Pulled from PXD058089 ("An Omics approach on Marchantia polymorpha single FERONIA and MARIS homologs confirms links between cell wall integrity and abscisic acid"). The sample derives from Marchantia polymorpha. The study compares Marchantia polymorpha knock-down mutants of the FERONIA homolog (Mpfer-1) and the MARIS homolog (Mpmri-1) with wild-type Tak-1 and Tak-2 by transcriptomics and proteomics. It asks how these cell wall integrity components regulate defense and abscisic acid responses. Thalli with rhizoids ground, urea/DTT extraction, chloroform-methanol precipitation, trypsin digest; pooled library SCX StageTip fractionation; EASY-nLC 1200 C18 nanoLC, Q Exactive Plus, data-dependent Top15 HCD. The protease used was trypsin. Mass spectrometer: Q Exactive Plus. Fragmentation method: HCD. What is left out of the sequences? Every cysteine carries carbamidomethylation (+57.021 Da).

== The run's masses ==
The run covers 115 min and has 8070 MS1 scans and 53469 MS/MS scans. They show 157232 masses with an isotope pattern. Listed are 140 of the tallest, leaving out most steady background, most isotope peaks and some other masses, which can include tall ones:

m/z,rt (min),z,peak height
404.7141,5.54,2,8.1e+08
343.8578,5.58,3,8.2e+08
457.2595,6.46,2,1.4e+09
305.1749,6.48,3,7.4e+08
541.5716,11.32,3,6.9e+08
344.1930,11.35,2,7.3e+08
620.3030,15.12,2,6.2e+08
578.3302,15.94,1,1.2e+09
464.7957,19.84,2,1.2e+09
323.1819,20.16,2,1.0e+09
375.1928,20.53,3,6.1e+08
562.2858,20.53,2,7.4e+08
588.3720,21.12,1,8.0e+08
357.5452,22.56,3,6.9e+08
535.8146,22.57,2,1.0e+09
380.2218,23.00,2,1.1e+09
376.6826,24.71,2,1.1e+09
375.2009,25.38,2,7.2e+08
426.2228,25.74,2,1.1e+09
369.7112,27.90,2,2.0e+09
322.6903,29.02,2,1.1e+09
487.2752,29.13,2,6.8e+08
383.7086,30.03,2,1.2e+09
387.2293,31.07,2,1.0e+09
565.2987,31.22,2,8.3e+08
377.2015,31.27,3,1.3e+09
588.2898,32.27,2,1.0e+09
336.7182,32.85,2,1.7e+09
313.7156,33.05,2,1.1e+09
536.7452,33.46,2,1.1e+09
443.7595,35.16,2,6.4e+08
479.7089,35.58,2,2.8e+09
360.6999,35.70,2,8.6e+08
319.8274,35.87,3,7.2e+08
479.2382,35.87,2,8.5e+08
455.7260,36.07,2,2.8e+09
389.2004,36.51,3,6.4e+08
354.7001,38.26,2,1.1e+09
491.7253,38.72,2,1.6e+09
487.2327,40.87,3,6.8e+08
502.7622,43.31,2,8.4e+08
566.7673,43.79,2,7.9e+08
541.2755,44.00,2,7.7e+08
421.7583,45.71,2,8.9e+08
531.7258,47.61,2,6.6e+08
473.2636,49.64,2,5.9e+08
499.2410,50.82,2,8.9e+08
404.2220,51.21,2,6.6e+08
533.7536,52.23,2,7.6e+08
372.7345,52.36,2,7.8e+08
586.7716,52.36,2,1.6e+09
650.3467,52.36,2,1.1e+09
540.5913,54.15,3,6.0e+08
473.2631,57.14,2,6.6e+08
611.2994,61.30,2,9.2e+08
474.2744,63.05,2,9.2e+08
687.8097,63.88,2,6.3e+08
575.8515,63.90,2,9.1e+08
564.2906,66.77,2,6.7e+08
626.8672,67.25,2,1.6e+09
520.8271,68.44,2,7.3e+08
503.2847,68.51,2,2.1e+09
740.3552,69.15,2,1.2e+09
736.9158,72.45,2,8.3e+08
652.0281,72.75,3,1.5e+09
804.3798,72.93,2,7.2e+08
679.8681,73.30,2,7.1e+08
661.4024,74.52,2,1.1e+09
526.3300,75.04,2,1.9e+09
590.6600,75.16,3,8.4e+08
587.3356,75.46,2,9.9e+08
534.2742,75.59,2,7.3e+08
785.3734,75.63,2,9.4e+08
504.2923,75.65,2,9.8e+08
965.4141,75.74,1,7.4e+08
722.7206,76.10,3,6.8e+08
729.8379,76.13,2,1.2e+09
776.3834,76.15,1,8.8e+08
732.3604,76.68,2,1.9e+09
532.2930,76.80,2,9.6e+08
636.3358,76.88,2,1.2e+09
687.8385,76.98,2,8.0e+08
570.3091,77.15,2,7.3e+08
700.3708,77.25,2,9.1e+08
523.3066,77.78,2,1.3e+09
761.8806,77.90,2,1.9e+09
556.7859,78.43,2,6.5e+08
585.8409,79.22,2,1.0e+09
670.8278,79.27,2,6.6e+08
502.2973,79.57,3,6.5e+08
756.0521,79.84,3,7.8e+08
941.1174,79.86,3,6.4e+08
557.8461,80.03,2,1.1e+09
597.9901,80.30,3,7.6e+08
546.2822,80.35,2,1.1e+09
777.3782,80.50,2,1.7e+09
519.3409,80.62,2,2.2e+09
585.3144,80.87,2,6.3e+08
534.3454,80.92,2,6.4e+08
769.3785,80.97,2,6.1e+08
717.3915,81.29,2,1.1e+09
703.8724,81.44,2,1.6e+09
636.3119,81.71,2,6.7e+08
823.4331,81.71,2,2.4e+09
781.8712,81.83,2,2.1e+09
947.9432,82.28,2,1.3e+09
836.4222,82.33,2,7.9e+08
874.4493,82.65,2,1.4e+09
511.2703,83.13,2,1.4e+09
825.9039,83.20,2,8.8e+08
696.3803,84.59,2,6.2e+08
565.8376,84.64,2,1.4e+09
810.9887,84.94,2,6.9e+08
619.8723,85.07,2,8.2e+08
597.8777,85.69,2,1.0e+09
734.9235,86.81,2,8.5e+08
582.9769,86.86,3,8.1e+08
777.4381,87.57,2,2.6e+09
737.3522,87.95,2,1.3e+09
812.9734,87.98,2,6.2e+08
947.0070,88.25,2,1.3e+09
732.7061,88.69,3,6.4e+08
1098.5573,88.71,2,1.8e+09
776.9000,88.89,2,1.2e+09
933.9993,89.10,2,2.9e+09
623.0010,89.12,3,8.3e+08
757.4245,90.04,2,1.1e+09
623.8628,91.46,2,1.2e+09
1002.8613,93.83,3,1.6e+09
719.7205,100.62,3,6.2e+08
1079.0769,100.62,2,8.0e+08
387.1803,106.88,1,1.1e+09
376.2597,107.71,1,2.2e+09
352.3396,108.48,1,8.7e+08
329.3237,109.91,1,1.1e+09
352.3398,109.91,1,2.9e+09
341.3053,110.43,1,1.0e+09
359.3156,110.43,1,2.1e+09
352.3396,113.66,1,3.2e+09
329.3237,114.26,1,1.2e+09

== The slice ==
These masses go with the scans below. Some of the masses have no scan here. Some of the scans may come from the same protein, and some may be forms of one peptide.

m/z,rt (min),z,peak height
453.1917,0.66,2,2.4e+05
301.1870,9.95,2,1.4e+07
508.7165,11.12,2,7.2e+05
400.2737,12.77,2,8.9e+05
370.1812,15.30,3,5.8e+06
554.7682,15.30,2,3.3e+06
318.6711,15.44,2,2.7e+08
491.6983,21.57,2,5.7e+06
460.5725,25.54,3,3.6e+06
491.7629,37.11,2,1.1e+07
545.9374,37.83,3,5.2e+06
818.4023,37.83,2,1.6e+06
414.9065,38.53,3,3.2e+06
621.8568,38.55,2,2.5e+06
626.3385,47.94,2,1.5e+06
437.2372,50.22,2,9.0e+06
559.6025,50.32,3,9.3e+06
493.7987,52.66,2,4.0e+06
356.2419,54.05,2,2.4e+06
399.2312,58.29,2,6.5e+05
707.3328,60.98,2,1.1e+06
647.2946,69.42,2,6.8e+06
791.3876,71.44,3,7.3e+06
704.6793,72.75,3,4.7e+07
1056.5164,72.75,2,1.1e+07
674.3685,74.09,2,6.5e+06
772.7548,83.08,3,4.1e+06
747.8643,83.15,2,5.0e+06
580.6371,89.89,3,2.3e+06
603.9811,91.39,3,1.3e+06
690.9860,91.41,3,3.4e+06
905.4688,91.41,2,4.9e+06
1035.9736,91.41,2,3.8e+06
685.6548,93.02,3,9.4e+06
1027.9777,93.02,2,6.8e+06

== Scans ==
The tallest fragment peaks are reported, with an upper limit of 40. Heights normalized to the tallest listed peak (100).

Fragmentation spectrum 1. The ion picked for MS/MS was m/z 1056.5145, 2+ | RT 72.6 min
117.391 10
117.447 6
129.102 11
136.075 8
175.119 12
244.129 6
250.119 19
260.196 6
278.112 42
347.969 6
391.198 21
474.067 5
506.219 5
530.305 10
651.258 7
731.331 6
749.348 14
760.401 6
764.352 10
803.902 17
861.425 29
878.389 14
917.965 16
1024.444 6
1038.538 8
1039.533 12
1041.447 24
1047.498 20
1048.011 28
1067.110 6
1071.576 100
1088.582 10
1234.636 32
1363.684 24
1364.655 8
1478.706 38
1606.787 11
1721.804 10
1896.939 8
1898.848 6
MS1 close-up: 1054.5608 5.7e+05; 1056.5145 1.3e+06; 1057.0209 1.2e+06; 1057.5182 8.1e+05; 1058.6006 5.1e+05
Ions assigned:
  1071.576 y9
  278.112 b2
  1478.706 y12
  1234.636 y10
  861.425 y14++
  1048.011 precursor-NH3++
  1363.684 y11
  1041.447 b8
  391.198 b3
  1047.498 precursor-H2O++
  250.119 a2
  803.902 y13++
  917.965 y15++
  749.348 b6
  878.389 b7
  175.119 y1
  1606.787 y13
  1721.804 y14
  530.305 y4
  136.075 Imm-Y
  1024.444 b8-NH3
  244.129 internal-DK
  731.331 b6-H2O
  760.401 y6
  506.219 b4
Sequences that fit: {"NYIDKDEYPITTELQNR": 0.99}
Protein: Glutamate decarboxylase (Mp_3g23860, A0AAF6B451)

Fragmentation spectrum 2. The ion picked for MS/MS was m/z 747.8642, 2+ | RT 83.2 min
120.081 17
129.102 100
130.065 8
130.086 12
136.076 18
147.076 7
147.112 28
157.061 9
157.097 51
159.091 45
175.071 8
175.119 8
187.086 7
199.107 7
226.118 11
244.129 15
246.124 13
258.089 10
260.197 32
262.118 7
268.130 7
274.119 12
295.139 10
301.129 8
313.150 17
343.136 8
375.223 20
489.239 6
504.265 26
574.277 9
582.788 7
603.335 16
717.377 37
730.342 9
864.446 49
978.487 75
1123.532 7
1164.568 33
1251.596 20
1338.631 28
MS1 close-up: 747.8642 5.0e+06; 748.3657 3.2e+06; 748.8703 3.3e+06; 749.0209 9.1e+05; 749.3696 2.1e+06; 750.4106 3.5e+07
Ions assigned:
  129.102 a2
  978.487 y8
  157.097 b2
  864.446 y7
  159.091 Imm-W
  717.377 y6
  1164.568 y9
  260.197 y2
  147.112 y1
  1338.631 y11
  504.265 y4
  1251.596 y10
  375.223 y3
  120.081 Imm-F
  313.150 b4-H2O
  603.335 y5
  244.129 b3
  246.124 internal-SW-CO
  130.086 y1-NH3
  274.119 internal-SW
  226.118 b3-H2O
  574.277 y9-NH3++
  157.061 internal-SS-H2O
  175.071 internal-SS
  301.129 internal-WN
  147.076 internal-SS-CO
  582.788 y9++
  262.118 internal-NF
Sequences that fit: {"GVSSWNFNVEDLK": 0.99}
Protein: Protein kinase domain-containing protein (AXG93_3310s1170, A0A176W0X2)

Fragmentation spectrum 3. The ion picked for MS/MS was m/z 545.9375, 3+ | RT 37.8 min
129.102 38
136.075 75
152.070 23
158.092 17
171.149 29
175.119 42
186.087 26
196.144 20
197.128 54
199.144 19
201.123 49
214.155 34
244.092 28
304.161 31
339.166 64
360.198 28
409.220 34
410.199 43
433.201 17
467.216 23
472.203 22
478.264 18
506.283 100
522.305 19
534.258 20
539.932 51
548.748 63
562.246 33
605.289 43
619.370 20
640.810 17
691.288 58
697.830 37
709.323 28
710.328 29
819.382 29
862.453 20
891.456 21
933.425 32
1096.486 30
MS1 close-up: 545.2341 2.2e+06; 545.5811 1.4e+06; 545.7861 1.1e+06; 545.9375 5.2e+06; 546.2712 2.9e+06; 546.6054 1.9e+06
Ions assigned:
  136.075 Imm-Y
  339.166 b3-NH3
  548.748 y8++
  691.288 y5
  539.932 precursor-H2O+++
  410.199 y6++
  605.289 y9++
  175.119 y1
  697.830 y11++
  409.220 b4-H2O
  214.155 a2
  562.246 y4
  933.425 y7
  304.161 y2
  1096.486 y8
  819.382 y6
  186.087 internal-NA
  467.216 y7++
  522.305 b5-H2O
  640.810 y10++
  433.201 y3
  158.092 y1-NH3
Sequences that fit: {"QLNAIYNKEEEER": 0.99}
Protein: Protein kinase domain-containing protein (AXG93_3310s1170, A0A176W0X2)
Probably mixed in: DINELPPHR [z=2] - b4 472.203, y4 506.283, y5 619.370, y7 862.453

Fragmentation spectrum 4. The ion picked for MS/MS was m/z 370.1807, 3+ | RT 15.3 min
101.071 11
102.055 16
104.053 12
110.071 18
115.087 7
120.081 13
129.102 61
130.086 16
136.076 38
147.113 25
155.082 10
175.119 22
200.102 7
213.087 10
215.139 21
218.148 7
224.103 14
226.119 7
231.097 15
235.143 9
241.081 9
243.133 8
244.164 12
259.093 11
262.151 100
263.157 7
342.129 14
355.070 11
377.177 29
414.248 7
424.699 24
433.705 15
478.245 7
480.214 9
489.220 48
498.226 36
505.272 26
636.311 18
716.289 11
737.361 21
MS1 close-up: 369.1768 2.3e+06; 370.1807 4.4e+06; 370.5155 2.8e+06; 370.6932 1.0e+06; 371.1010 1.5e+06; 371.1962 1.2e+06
Ions assigned:
  262.151 y2
  489.220 y8-H2O++
  498.226 y8++
  377.177 y3
  505.272 y4
  424.699 y7-H2O++
  175.119 y1
  737.361 y6
  215.139 a2
  636.311 y5
  102.055 Imm-E
  231.097 internal-ET
  433.705 y7++
  104.053 Imm-M
  259.093 internal-EE
  213.087 internal-ET-H2O
  241.081 internal-EE-H2O
  243.133 b2
Sequences that fit: {"LEETMKDSR": 0.99}
Protein: Thioredoxin domain-containing protein (Mp_5g17420, A0AAF6BJC3)

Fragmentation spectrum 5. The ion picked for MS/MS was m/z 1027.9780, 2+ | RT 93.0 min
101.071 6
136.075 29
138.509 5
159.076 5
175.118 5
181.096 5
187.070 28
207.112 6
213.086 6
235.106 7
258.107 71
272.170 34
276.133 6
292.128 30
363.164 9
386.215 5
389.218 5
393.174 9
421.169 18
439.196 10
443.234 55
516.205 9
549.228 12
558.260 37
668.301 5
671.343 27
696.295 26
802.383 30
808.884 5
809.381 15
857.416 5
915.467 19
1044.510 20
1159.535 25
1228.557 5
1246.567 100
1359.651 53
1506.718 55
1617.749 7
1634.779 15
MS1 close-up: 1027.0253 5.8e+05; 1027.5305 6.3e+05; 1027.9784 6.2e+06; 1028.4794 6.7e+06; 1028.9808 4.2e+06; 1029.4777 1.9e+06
Ions assigned:
  1246.567 y11
  258.107 b3
  443.234 y4
  1506.718 y13
  1359.651 y12
  558.260 y5
  272.170 y2
  292.128 internal-YQ
  802.383 y7
  136.075 Imm-Y
  187.070 b2
  671.343 y6
  696.295 b6
  1159.535 y10
  1044.510 y9
  915.467 y8
  421.169 b4
  809.381 b7
  1634.779 y14
  549.228 b5
  439.196 internal-YQF
  363.164 internal-AYQ
  393.174 a4
  235.106 internal-AY
  1617.749 y14-NH3
  276.133 internal-QF
  207.112 internal-AY-CO
  101.071 Imm-Q
  389.218 internal-QFI
  808.884 y14-H2O++
  386.215 y3
  668.301 a6
  175.118 y1
  1228.557 y11-H2O
  159.076 a2
Sequences that fit: {"DAAYQFISDELMLDGNPR": 0.99}
Protein: Glutamate decarboxylase (Mp_3g23860, A0AAF6B451)

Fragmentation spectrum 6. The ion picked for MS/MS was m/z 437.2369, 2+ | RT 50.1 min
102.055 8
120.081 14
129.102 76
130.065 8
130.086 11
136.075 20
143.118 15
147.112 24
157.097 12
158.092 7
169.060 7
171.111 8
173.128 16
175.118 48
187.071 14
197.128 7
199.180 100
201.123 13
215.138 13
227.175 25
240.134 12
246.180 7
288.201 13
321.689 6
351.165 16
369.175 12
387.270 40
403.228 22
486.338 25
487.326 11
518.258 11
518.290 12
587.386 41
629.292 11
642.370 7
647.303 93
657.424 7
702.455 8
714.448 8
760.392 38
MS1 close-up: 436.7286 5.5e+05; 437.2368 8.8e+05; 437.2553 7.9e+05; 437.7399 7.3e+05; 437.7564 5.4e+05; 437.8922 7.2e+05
Ions assigned:
  199.180 a2
  647.303 y5
  175.118 y1
  760.392 y6
  227.175 b2
  403.228 y3
  518.258 y4
  629.292 y5-H2O
  102.055 Imm-E
  158.092 y1-NH3
Sequences that fit: {"LLEDLDR": 0.90}
Protein: Glutamate decarboxylase (Mp_3g23860, A0AAF6B451)

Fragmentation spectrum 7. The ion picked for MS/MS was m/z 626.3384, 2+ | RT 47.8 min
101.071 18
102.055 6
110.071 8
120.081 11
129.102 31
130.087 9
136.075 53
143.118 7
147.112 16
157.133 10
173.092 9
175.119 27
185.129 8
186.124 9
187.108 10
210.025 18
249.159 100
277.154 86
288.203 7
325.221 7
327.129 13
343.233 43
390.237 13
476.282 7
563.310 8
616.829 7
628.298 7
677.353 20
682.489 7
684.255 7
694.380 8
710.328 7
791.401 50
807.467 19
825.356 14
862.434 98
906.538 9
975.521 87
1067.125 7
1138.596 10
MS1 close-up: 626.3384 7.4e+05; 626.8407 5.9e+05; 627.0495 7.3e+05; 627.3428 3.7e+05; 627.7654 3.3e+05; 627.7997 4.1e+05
Ions assigned:
  249.159 a2
  862.434 y8
  975.521 y9
  277.154 b2
  136.075 Imm-Y
  791.401 y7
  175.119 y1
  677.353 y6
  390.237 b3
  157.133 internal-IA-CO
  1138.596 y10
  563.310 y5
  185.129 internal-IA
  476.282 y4
  288.203 y2
Sequences that fit: {"IYIANNSTSIR": 0.99}
Protein: Matrin-type domain-containing protein (AXG93_2742s1020, A0A176VGF5)

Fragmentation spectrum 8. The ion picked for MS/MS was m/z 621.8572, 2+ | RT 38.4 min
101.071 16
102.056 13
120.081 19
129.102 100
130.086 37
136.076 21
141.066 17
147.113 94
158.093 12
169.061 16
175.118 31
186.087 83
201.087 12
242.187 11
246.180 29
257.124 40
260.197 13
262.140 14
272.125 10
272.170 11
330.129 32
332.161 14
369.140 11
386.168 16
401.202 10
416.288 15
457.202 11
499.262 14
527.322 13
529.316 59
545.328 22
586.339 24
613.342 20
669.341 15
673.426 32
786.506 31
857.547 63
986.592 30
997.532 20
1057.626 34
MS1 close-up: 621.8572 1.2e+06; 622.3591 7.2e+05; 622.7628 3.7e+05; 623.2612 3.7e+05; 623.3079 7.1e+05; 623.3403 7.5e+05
Ions assigned:
  129.102 y1-H2O
  147.113 y1
  186.087 b2
  857.547 y8
  529.316 y10++
  257.124 b3
  130.086 y1-NH3
  1057.626 y10
  673.426 y6
  786.506 y7
  986.592 y9
  246.180 y2
  586.339 y11++
  545.328 y5
  613.342 precursor-NH3++
  997.532 b10
  386.168 b4
  169.061 b2-NH3
  416.288 y4
  499.262 b10++
  102.056 Imm-E
  527.322 y5-H2O
  201.087 internal-AE
  158.093 a2
  369.140 b4-NH3
  457.202 b5
  242.187 internal-LK
  272.125 internal-AEA
Sequences that fit: {"ANAEALKEGIVK": 0.99}
Protein: Glutamate decarboxylase (Mp_3g23860, A0AAF6B451)

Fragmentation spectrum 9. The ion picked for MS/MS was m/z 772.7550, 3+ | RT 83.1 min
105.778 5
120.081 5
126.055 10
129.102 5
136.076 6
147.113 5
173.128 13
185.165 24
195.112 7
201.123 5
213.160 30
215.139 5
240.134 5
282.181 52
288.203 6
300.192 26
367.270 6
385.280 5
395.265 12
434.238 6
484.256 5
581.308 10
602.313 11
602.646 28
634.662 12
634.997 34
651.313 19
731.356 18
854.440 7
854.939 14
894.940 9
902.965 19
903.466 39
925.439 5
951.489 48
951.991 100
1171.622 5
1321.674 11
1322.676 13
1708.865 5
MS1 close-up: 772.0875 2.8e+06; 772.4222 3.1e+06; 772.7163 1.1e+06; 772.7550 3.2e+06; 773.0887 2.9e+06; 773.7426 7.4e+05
Ions assigned:
  951.991 y19++ isotope
  282.181 b3-H2O
  951.489 y19++
  903.466 y18++ isotope
  213.160 b2
  300.192 b3
  185.165 a2
  902.965 y18++
  731.356 y7
  854.939 y17++ isotope
  173.128 internal-SI-CO
  1322.676 y13 isotope
  395.265 b4-H2O
  1321.674 y13
  581.308 internal-PPPAAF
  854.440 y17++
  195.112 internal-PP
  434.238 internal-PPPAA
  201.123 internal-SI
  129.102 y1-H2O
  120.081 Imm-F
  240.134 internal-PAA
  147.113 y1
  925.439 y9
  484.256 internal-PPAAF
Sequences that fit: {"IVSIPPPAAFPISVGHPETEAGK isolated at M+2": 0.90}
Protein: Amidase domain-containing protein (AXG93_3256s1090, A0A176VIX6)

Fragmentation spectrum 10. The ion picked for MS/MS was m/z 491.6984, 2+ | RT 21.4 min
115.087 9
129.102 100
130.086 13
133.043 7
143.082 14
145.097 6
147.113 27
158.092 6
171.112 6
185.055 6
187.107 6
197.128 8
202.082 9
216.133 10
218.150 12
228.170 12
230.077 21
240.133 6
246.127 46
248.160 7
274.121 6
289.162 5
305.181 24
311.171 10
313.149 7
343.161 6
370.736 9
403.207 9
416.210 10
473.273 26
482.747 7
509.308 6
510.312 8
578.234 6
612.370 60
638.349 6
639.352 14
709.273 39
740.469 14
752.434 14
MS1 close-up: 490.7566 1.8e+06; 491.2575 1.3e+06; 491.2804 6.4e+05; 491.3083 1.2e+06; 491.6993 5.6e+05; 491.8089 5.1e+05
Ions assigned:
  246.127 a2
  709.273 y5
  133.043 a1
  158.092 y1-NH3
  578.234 y4
  274.121 b2
Sequences that fit: {"CIMENCR": 0.85}
Protein: Glutamate decarboxylase (Mp_3g23860, A0AAF6B451)

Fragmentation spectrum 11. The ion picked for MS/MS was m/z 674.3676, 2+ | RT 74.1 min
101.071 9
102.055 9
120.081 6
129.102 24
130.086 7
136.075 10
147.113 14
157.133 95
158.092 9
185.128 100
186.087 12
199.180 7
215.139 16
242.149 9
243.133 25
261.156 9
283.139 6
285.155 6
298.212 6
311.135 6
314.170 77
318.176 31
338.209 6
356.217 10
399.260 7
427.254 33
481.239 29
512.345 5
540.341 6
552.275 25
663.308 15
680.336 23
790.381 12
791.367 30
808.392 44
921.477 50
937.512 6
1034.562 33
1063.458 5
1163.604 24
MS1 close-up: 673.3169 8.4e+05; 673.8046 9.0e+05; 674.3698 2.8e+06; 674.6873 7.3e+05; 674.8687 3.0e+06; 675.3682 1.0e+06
Ions assigned:
  185.128 b2
  157.133 a2
  314.170 b3
  921.477 y8
  808.392 y7
  427.254 b4
  1034.562 y9
  318.176 y3
  791.367 y7-NH3
  481.239 y4
  552.275 y5
  243.133 internal-LE
  129.102 y1-H2O
  1163.604 y10
  680.336 y6
  215.139 internal-LE-CO
  663.308 y6-NH3
  147.113 y1
  356.217 internal-LEL
  136.075 Imm-Y
  242.149 internal-LQ
  261.156 y2
  101.071 Imm-Q
  102.055 Imm-E
  130.086 y1-NH3
  399.260 a4
  540.341 b5
  338.209 internal-LEL-H2O
  512.345 a5
Sequences that fit: {"ALELLQQAYGNK": 0.99}
Protein: Amidase domain-containing protein (AXG93_3256s1090, A0A176VIX6)

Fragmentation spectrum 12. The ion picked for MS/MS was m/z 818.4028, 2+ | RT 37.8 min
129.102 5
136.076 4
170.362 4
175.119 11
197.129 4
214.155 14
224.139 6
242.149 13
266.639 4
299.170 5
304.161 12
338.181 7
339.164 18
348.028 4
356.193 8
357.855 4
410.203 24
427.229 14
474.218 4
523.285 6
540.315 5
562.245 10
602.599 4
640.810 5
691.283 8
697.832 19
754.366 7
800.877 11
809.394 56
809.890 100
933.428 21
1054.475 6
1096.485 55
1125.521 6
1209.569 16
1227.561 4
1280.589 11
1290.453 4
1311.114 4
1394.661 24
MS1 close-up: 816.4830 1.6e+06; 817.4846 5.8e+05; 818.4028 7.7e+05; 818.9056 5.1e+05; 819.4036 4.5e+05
The same neutral mass as scan 3, in a different charge state and at about the same time. Shared peaks include scan 3's y1, y2, y4, y5, y7, y8, y10++ and y11++.
Ions assigned:
  809.890 precursor-NH3++
  809.394 precursor-H2O++
  1096.485 y8
  1394.661 y11
  933.428 y7
  697.832 y11++
  339.164 b3-NH3
  1209.569 y9
  427.229 b4
  214.155 a2
  242.149 b2
  304.161 y2
  175.119 y1
  1280.589 y10
  562.245 y4
  356.193 b3
  691.283 y5
  754.366 y12++
  338.181 b3-H2O
  523.285 b5-NH3
  224.139 b2-H2O
  540.315 b5
  299.170 internal-LNA
  640.810 y10++
  136.076 Imm-Y
Sequences that fit: {"QLNAIYNKEEEER": 0.98}
Protein: Protein kinase domain-containing protein (AXG93_3310s1170, A0A176W0X2)

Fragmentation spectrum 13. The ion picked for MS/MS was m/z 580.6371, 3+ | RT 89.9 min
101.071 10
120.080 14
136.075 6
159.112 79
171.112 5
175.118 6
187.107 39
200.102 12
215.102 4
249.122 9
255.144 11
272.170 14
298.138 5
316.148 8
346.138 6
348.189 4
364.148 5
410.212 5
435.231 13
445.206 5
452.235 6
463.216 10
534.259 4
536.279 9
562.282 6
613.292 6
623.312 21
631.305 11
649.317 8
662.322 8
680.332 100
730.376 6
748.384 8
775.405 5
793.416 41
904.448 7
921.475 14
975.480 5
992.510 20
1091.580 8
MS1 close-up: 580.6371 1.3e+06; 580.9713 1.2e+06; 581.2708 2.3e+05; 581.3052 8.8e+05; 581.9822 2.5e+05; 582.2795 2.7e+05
Ions assigned:
  680.332 y6
  159.112 a2
  793.416 y7
  187.107 b2
  623.312 y5
  992.510 y9
  272.170 y2
  120.080 Imm-F
  921.475 y8
  435.231 y3
  200.102 internal-AQ
  255.144 y2-NH3
  631.305 b6-H2O
  101.071 Imm-Q
  463.216 internal-VDTF
  536.279 y4
  249.122 internal-TF
  662.322 y6-H2O
  649.317 b6
  316.148 internal-VDT
  1091.580 y10
  748.384 b7
  904.448 y8-NH3
  136.075 Imm-Y
  452.235 y8-H2O++
  346.138 internal-DTF-H2O
  730.376 b7-H2O
  175.118 y1
  775.405 y7-H2O
  364.148 internal-DTF
  298.138 internal-VDT-H2O
  975.480 y9-NH3
  171.112 internal-VA
  348.189 internal-TFV
  215.102 internal-VD
Sequences that fit: {"SVVDTFVAQLGSTYPR": 0.99}
Protein: Peptidase A1 domain-containing protein (AXG93_2675s1150, A0A176VQW7)

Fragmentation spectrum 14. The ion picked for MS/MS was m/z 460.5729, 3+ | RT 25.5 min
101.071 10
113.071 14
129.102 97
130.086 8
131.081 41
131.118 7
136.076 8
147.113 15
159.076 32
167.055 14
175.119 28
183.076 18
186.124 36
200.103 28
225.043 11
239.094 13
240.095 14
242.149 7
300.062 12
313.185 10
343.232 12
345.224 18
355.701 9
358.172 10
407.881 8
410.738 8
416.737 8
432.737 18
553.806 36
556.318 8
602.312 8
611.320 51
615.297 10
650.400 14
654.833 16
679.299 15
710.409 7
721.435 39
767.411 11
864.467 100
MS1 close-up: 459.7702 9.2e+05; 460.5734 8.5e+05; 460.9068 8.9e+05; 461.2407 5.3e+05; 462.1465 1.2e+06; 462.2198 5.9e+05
Ions assigned:
  864.467 y9
  611.320 y13++
  131.081 a2
  186.124 internal-GK
  553.806 y12++
  159.076 b2
  175.119 y1
  432.737 y9++
  345.224 y3
  654.833 y14++
  767.411 y8
  358.172 internal-N(deam)GGK
  355.701 y7++
  556.318 y5
  407.881 y13+++
Sequences that fit: {"ASN(deam)GGKPGPGPNLGR": 0.99}
Protein: Protein kinase domain-containing protein (AXG93_3310s1170, A0A176W0X2)

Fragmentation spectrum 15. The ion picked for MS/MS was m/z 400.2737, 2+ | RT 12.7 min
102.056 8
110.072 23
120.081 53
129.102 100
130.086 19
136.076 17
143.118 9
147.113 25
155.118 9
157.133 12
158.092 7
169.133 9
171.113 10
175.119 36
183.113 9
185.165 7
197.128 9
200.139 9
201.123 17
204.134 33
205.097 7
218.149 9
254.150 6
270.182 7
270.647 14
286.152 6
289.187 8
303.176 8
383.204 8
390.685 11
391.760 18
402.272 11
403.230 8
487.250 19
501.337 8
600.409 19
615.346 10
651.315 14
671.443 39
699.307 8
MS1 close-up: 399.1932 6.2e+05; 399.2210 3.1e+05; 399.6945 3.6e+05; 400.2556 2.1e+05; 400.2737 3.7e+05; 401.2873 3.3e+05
Ions assigned:
  129.102 y1-H2O
  671.443 y7
  147.113 y1
  600.409 y6
  130.086 y1-NH3
  391.760 precursor-NH3++
  201.123 y2-NH3
  402.272 y4
  183.113 b2-NH3
  218.149 y2
  200.139 b2
  501.337 y5
  289.187 y3
  270.182 internal-AVV
Sequences that fit: {"KAVVLAAK": 0.99}
Protein: Glutamate decarboxylase (Mp_3g23860, A0AAF6B451)

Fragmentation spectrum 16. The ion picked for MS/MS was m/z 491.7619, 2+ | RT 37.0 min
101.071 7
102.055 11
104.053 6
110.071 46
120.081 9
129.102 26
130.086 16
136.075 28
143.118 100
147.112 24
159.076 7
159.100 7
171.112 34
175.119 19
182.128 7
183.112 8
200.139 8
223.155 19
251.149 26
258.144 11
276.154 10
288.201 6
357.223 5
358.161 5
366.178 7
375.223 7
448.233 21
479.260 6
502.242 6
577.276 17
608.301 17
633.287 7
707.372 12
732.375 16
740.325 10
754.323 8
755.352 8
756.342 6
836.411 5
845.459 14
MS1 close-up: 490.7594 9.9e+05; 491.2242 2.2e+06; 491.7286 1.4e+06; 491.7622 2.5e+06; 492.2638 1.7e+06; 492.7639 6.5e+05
Ions assigned:
  110.071 Imm-H
  251.149 b2
  129.102 y1-H2O
  147.112 y1
  223.155 a2
  608.301 b5
  130.086 y1-NH3
  732.375 y6
  845.459 y7
  707.372 b6
  258.144 y2-H2O
  102.055 Imm-E
  276.154 y2
  375.223 y3
  366.178 b3
  479.260 b4
  358.161 internal-DLE
  836.411 b7
Sequences that fit: {"HLDLEVEK": 0.99}
Protein: Glutamate decarboxylase (Mp_3g23860, A0AAF6B451)

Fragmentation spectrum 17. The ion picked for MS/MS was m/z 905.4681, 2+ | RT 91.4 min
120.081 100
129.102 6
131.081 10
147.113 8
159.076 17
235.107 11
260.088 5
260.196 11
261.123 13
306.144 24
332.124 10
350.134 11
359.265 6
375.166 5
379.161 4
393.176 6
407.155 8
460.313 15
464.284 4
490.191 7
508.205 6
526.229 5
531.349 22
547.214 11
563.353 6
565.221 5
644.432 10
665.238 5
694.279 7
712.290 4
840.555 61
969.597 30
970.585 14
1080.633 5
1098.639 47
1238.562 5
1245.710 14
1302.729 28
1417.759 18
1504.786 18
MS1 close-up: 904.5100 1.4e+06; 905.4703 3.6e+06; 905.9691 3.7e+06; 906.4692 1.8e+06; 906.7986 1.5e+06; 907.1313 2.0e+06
Ions assigned:
  120.081 Imm-F
  840.555 y8
  1098.639 y10
  969.597 y9
  1302.729 y12
  306.144 b3
  531.349 y5
  1417.759 y13
  1504.786 y14
  159.076 b2
  460.313 y4
  1245.710 y11
  547.214 b6-H2O
  260.196 y2
  235.107 internal-FS
  350.134 internal-FSD
  332.124 internal-FSD-H2O
  644.432 y6
  131.081 a2
  407.155 internal-FSDG
  147.113 y1
  490.191 b5-H2O
  694.279 b7-H2O
  359.265 y3
  129.102 y1-H2O
  508.205 b5
  393.176 b4
  260.088 internal-SDG
  375.166 b4-H2O
  565.221 b6
  1080.633 y10-H2O
  712.290 b7
Sequences that fit: {"SAFSDGFEEPVIATVLK": 0.99}
Protein: Protein kinase domain-containing protein (AXG93_3310s1170, A0A176W0X2)

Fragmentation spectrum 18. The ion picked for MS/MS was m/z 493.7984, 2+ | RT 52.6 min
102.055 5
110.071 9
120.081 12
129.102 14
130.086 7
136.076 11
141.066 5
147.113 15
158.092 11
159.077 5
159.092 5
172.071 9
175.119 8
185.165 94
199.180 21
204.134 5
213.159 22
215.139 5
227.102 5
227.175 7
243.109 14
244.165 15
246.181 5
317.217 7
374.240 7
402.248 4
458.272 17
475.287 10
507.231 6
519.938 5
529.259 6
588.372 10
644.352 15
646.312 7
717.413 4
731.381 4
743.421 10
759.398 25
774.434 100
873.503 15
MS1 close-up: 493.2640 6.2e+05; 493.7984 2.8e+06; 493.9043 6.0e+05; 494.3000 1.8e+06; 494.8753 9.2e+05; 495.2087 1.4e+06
Ions assigned:
  774.434 y8
  185.165 a2
  213.159 b2
  873.503 y9
  147.113 y1
  129.102 y1-H2O
  588.372 y6
  475.287 y5
  374.240 y4
  130.086 y1-NH3
  317.217 y3
  141.066 internal-TG-H2O
  215.139 internal-LT
  102.055 Imm-E
  246.181 y2
  159.077 internal-TG
  717.413 y7
Sequences that fit: {"LVGELTGAVK": 0.99}
Protein: Thioredoxin domain-containing protein (Mp_5g17420, A0AAF6BJC3)
Probably mixed in: NGAVWPSVR [z=2] - b2 172.071, y1 175.119, b3 243.109, y4 458.272, y5 644.352, y6 743.421

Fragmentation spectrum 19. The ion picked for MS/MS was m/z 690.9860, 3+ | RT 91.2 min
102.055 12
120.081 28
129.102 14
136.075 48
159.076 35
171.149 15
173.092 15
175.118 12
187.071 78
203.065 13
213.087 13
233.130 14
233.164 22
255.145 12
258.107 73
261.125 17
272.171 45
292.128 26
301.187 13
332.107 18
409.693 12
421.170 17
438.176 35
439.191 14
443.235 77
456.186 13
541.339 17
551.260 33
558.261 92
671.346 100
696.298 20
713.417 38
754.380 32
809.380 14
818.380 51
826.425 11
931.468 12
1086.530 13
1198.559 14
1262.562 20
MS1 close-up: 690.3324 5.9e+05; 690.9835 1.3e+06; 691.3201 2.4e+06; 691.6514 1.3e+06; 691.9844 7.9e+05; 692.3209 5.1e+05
Against scan 5, this peptide measures about 15.99 Da heavier. Recurring here: that scan's b4, b6, b7, y1, y2, y4, y5 and y6. Moved by the same mass: that scan's y7 to 818.380, y8 to 931.468, y11 to 1262.562.
Ions assigned:
  671.346 y6
  558.261 y5
  187.071 b2
  443.235 y4
  258.107 b3
  818.380 y7
  136.075 Imm-Y
  272.171 y2
  159.076 a2
  754.380 y7-CH4SO
  120.081 Imm-F
  292.128 internal-YQ
  696.298 b6
  1262.562 y11
  332.107 internal-SDE
  421.170 b4
  261.125 internal-LM(ox)
  233.130 internal-LM(ox)-CO
  809.380 b7
  1198.559 y11-CH4SO
  203.065 internal-SD
  931.468 y8
  175.118 y1
  255.145 y2-NH3
  409.693 y7++
  102.055 Imm-E
Sequences that fit: {"DAAYQFISDELM(ox)LDGNPR": 0.99}
Protein: Glutamate decarboxylase (Mp_3g23860, A0AAF6B451)

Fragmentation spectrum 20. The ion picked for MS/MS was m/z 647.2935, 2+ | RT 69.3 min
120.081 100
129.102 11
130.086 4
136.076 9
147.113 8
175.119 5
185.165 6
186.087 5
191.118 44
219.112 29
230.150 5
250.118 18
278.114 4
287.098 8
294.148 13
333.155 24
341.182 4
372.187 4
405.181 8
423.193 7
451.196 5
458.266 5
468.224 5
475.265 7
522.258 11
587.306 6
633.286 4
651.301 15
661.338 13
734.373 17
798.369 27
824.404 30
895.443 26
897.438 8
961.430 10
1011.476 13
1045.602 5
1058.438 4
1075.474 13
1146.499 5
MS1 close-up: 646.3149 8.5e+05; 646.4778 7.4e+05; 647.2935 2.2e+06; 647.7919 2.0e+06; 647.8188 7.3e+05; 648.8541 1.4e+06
Ions assigned:
  120.081 Imm-F
  191.118 a2
  219.112 b2
  798.369 y6
  333.155 b3
  250.118 internal-NY-CO
  734.373 y6-CH4SO
  651.301 y5
  294.148 y2
  1075.474 y8
  1011.476 y8-CH4SO
  129.102 y1-H2O
  522.258 y4
  961.430 y7
  136.076 Imm-Y
  405.181 y3-H2O
  147.113 y1
  897.438 y7-CH4SO
  423.193 y3
  587.306 y5-CH4SO
  186.087 internal-AN
  230.150 y2-CH4SO
  633.286 y5-H2O
  278.114 internal-NY
  130.086 y1-NH3
Sequences that fit: {"FANYFEVEM(ox)K": 0.99}
Protein: Glutamate decarboxylase (Mp_3g23860, A0AAF6B451)

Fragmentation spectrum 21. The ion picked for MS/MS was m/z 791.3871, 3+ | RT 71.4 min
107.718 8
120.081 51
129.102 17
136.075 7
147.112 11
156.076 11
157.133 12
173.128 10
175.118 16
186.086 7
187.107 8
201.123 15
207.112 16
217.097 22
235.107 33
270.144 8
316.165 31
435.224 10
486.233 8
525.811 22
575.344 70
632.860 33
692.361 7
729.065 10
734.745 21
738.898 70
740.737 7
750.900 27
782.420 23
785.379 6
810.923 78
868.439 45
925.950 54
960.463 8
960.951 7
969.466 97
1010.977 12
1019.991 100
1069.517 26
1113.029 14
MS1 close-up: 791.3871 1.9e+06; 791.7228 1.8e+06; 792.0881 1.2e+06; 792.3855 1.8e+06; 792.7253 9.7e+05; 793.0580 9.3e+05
Ions assigned:
  1019.991 y20++
  969.466 y19++
  810.923 y16++
  575.344 y11++
  738.898 y14++
  925.950 y18++
  120.081 Imm-F
  868.439 y17++
  632.860 y12++
  235.107 b2
  316.165 b3-H2O
  1069.517 y21++
  782.420 y15++
  217.097 b2-H2O
  525.811 y10++
  175.118 y1
  207.112 a2
  201.123 internal-VT
  1010.977 y20-H2O++
  173.128 internal-VT-CO
  435.224 b4
  960.463 y19-H2O++
  187.107 internal-SV
  960.951 y19-NH3++
  785.379 precursor-H2O+++
Sequences that fit: {"FSVTSDDGSPDDVPQAAAAPLRR": 0.99}
Protein: Protein kinase domain-containing protein (AXG93_3310s1170, A0A176W0X2)

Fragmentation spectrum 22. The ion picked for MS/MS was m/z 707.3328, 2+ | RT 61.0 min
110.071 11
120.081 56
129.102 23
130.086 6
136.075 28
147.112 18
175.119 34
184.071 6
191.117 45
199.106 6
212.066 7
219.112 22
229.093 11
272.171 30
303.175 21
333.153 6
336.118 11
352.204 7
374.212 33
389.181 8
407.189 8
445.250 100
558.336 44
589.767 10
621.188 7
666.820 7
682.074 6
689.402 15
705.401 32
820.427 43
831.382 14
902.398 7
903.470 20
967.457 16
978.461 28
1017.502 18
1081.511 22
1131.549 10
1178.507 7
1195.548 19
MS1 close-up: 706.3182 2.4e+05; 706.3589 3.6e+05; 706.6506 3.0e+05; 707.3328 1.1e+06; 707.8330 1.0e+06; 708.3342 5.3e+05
Ions assigned:
  445.250 y4
  120.081 Imm-F
  191.117 a2
  558.336 y5
  820.427 y7
  175.119 y1
  374.212 y3
  705.401 y6
  1081.511 y9
  219.112 b2
  303.175 y2
  903.470 y8-CH4SO
  1195.548 y10
  1017.502 y9-CH4SO
  967.457 y8
  229.093 internal-NN
  1131.549 y10-CH4SO
  589.767 y10-NH3++
  1178.507 y10-NH3
  333.153 b3
Sequences that fit: {"AFNNM(ox)DFIAAQR": 0.99}
Protein: Amidase domain-containing protein (AXG93_3256s1090, A0A176VIX6)

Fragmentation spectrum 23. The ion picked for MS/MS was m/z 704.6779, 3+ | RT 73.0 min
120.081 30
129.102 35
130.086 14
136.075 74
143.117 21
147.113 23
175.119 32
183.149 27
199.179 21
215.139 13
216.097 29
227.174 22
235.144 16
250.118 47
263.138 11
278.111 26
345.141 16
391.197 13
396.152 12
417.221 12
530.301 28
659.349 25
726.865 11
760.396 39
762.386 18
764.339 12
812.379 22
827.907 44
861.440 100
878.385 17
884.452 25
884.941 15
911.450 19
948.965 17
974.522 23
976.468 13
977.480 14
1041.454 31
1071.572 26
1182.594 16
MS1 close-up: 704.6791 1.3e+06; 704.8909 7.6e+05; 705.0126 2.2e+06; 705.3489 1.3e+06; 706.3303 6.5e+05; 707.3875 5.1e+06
The same neutral mass as scan 1, in a different charge state and at about the same time. Shared peaks include scan 1's b2, b3, b7, b8, y1, y4, y6 and y9.
Ions assigned:
  861.440 y7
  136.075 Imm-Y
  250.118 a2
  760.396 y6
  175.119 y1
  1041.454 b8
  530.301 y4
  278.111 b2
  1071.572 y9
  659.349 y5
  974.522 y8
  878.385 b7
  391.197 b3
  215.139 internal-IT
  417.221 y3
Sequences that fit: {"NYIDKDEYPITTELQNR": 0.99}
Protein: Glutamate decarboxylase (Mp_3g23860, A0AAF6B451)

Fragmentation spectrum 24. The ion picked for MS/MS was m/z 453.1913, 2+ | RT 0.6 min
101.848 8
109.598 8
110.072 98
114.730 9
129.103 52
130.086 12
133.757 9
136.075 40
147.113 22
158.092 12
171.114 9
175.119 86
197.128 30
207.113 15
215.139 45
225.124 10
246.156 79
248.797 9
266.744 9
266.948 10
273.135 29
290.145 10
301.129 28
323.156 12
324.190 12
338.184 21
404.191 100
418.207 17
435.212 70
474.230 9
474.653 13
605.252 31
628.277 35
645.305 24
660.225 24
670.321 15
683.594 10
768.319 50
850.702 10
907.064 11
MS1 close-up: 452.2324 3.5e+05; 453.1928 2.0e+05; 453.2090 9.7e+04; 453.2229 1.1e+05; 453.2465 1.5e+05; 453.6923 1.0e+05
Ions assigned:
  110.072 Imm-H
  175.119 y1
  246.156 y2
  768.319 y6
  136.075 Imm-Y
  605.252 y5
  273.135 a2
  301.129 b2
  660.225 b5
  158.092 y1-NH3
Sequences that fit: {"HYEDDAR": 0.55}
Protein: HECT-type E3 ubiquitin transferase (Mp_7g02100, A0AAF6BVA1), if the peptide is right

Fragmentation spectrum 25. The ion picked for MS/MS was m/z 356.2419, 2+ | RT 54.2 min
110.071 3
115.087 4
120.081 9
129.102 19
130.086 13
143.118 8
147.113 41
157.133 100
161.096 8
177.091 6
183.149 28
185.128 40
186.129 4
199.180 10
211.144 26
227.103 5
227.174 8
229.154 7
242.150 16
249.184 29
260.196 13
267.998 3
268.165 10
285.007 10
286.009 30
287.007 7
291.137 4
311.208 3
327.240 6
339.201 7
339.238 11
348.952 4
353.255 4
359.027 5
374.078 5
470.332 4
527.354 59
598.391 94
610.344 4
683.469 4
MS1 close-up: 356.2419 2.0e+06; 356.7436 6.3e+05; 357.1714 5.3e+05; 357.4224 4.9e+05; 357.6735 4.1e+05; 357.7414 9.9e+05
Ions assigned:
  157.133 a2
  598.391 y6
  527.354 y5
  147.113 y1
  185.128 b2
  183.149 internal-IP-CO
  211.144 internal-IP
  129.102 y1-H2O
  242.150 b3
  260.196 y2
  130.086 y1-NH3
  339.238 y3-H2O
  268.165 internal-GIP
  339.201 internal-AGIP
  470.332 y4
  186.129 b2 isotope
Sequences that fit: {"LAGIPLK": 0.75}
Protein: Amidase domain-containing protein (AXG93_3256s1090, A0A176VIX6), if the peptide is right

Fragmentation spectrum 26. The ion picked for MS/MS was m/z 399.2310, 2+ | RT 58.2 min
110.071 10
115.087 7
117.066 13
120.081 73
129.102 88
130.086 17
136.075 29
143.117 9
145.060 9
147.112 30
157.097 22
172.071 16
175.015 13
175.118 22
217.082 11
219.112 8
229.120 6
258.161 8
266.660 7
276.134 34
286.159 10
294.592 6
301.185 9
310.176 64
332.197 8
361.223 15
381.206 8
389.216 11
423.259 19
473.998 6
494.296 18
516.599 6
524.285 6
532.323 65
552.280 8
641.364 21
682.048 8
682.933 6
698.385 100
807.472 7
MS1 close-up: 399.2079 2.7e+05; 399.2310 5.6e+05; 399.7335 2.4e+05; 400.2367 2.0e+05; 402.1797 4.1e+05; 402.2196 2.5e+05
Ions assigned:
  698.385 y6
  129.102 a2
  120.081 Imm-F
  310.176 y2
  276.134 internal-GFA
  147.112 y1
  136.075 Imm-Y
  157.097 b2
  641.364 y5
  423.259 y3
  494.296 y4
  130.086 y1-NH3
  389.216 internal-GFAI
  332.197 internal-FAI
  219.112 internal-FA
Sequences that fit: {"VGFAIYK": 0.99}
Protein: Amidase domain-containing protein (AXG93_3256s1090, A0A176VIX6)

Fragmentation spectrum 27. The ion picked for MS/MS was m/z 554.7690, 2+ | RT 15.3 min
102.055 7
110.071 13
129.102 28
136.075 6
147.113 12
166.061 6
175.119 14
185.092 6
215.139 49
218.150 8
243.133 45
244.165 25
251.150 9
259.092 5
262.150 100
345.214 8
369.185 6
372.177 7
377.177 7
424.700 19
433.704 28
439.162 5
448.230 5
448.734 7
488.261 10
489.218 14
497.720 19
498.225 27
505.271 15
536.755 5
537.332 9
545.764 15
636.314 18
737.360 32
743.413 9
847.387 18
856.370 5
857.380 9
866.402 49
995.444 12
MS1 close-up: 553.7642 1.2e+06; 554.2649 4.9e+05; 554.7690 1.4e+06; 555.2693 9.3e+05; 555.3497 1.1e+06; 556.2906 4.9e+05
The same neutral mass as scan 4, in a different charge state and at about the same time. Shared peaks include that scan's y1, y2, y3, y4, y5, y6, y7++ and y8++.
Ions assigned:
  262.150 y2
  215.139 a2
  866.402 y7
  243.133 b2
  737.360 y6
  433.704 y7++
  498.225 y8++
  424.700 y7-H2O++
  847.387 b7
  636.314 y5
  545.764 precursor-H2O++
  505.271 y4
  175.119 y1
  489.218 y8-H2O++
  995.444 y8
  102.055 Imm-E
  372.177 b3
  377.177 y3
  369.185 y6++
  259.092 internal-EE
Sequences that fit: {"LEETMKDSR": 0.99}
Protein: Thioredoxin domain-containing protein (Mp_5g17420, A0AAF6BJC3)

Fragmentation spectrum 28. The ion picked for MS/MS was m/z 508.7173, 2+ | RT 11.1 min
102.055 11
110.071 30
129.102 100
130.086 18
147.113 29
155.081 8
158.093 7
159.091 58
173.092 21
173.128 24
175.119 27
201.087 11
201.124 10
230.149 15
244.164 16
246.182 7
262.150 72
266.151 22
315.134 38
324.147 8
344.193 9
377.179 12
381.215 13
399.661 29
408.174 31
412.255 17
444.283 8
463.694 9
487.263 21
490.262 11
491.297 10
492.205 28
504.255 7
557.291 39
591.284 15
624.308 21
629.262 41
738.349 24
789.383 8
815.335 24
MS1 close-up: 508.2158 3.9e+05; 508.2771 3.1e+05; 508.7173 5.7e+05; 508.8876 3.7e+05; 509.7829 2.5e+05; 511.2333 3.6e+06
Ions assigned:
  262.150 y2
  159.091 Imm-W
  629.262 y5
  315.134 y5++
  408.174 y6++
  110.071 Imm-H
  399.661 y6-NH3++
  492.205 y4
  175.119 y1
  815.335 y6
  173.092 a2
  377.179 y3
  102.055 Imm-E
  201.087 b2
  463.694 y7-H2O++
  324.147 internal-WH
  158.093 y1-NH3
Sequences that fit: {"AEWHDDSR isolated at M+1": 0.99}
Protein: Protein kinase domain-containing protein (AXG93_3310s1170, A0A176W0X2)

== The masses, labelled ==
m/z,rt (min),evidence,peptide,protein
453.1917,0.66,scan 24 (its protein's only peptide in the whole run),HYEDDAR (uncertain),"HECT-type E3 ubiquitin transferase (A0AAF6BVA1), if the peptide is right (rests on one peptide)"
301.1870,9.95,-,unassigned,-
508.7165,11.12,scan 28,AEWHDDSR isolated at M+1,Protein kinase domain-containing protein (A0A176W0X2)
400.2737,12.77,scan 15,KAVVLAAK,Glutamate decarboxylase (A0AAF6B451)
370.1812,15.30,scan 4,LEETMKDSR,Thioredoxin domain-containing protein (A0AAF6BJC3)
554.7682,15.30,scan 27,LEETMKDSR,Thioredoxin domain-containing protein (A0AAF6BJC3)
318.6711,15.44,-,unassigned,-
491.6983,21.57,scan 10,CIMENCR,Glutamate decarboxylase (A0AAF6B451)
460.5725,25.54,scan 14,ASN(deam)GGKPGPGPNLGR,Protein kinase domain-containing protein (A0A176W0X2)
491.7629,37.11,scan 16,HLDLEVEK,Glutamate decarboxylase (A0AAF6B451)
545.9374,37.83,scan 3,QLNAIYNKEEEER,Protein kinase domain-containing protein (A0A176W0X2)
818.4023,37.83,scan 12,QLNAIYNKEEEER,Protein kinase domain-containing protein (A0A176W0X2)
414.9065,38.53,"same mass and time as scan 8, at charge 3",ANAEALKEGIVK,Glutamate decarboxylase (A0AAF6B451)
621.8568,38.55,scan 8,ANAEALKEGIVK,Glutamate decarboxylase (A0AAF6B451)
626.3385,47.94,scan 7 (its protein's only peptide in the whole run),IYIANNSTSIR,Matrin-type domain-containing protein (A0A176VGF5) (rests on one peptide)
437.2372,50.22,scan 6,LLEDLDR,Glutamate decarboxylase (A0AAF6B451)
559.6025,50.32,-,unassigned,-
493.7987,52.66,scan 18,LVGELTGAVK,Thioredoxin domain-containing protein (A0AAF6BJC3)
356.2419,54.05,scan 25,LAGIPLK (uncertain),"Amidase domain-containing protein (A0A176VIX6), if the peptide is right"
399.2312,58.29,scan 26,VGFAIYK,Amidase domain-containing protein (A0A176VIX6)
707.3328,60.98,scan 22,AFNNM(ox)DFIAAQR,Amidase domain-containing protein (A0A176VIX6)
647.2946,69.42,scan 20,FANYFEVEM(ox)K,Glutamate decarboxylase (A0AAF6B451)
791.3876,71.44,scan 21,FSVTSDDGSPDDVPQAAAAPLRR,Protein kinase domain-containing protein (A0A176W0X2)
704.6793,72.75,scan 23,NYIDKDEYPITTELQNR,Glutamate decarboxylase (A0AAF6B451)
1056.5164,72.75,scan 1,NYIDKDEYPITTELQNR,Glutamate decarboxylase (A0AAF6B451)
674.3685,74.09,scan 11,ALELLQQAYGNK,Amidase domain-containing protein (A0A176VIX6)
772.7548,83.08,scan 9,IVSIPPPAAFPISVGHPETEAGK isolated at M+2,Amidase domain-containing protein (A0A176VIX6)
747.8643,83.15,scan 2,GVSSWNFNVEDLK,Protein kinase domain-containing protein (A0A176W0X2)
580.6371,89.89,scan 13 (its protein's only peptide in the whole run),SVVDTFVAQLGSTYPR,Peptidase A1 domain-containing protein (A0A176VQW7) (rests on one peptide)
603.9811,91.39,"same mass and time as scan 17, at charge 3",SAFSDGFEEPVIATVLK,Protein kinase domain-containing protein (A0A176W0X2)
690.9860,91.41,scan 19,DAAYQFISDELM(ox)LDGNPR,Glutamate decarboxylase (A0AAF6B451)
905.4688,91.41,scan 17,SAFSDGFEEPVIATVLK,Protein kinase domain-containing protein (A0A176W0X2)
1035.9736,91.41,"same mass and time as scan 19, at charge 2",DAAYQFISDELM(ox)LDGNPR,Glutamate decarboxylase (A0AAF6B451)
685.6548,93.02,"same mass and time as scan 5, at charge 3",DAAYQFISDELMLDGNPR,Glutamate decarboxylase (A0AAF6B451)
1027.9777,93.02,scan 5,DAAYQFISDELMLDGNPR,Glutamate decarboxylase (A0AAF6B451)

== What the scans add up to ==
- Scans 1, 5, 6, 8, 10, 15, 16, 19, 20 and 23: 8 peptides of Glutamate decarboxylase (Mp_3g23860, A0AAF6B451). These scans cover residues 43-60, 86-102, 173-182, 345-363, 436-442 and 471-486 of its 534 residues.
- Scans 2, 3, 12, 14, 17, 21 and 28: 6 peptides of Protein kinase domain-containing protein (AXG93_3310s1170, A0A176W0X2). These scans cover residues 114-130, 342-354, 448-462, 485-492, 594-616 and 772-784 of its 795 residues.
- Scans 4, 18 and 27: 2 peptides of Thioredoxin domain-containing protein (Mp_5g17420, A0AAF6BJC3). These scans cover residues 144-152 and 167-176 of its 191 residues.
- Scans 9, 11, 22 and 26: 4 peptides of Amidase domain-containing protein (AXG93_3256s1090, A0A176VIX6). These scans cover residues 559-581, 609-620 and 666-684 of its 802 residues. Scan 25 may belong here too.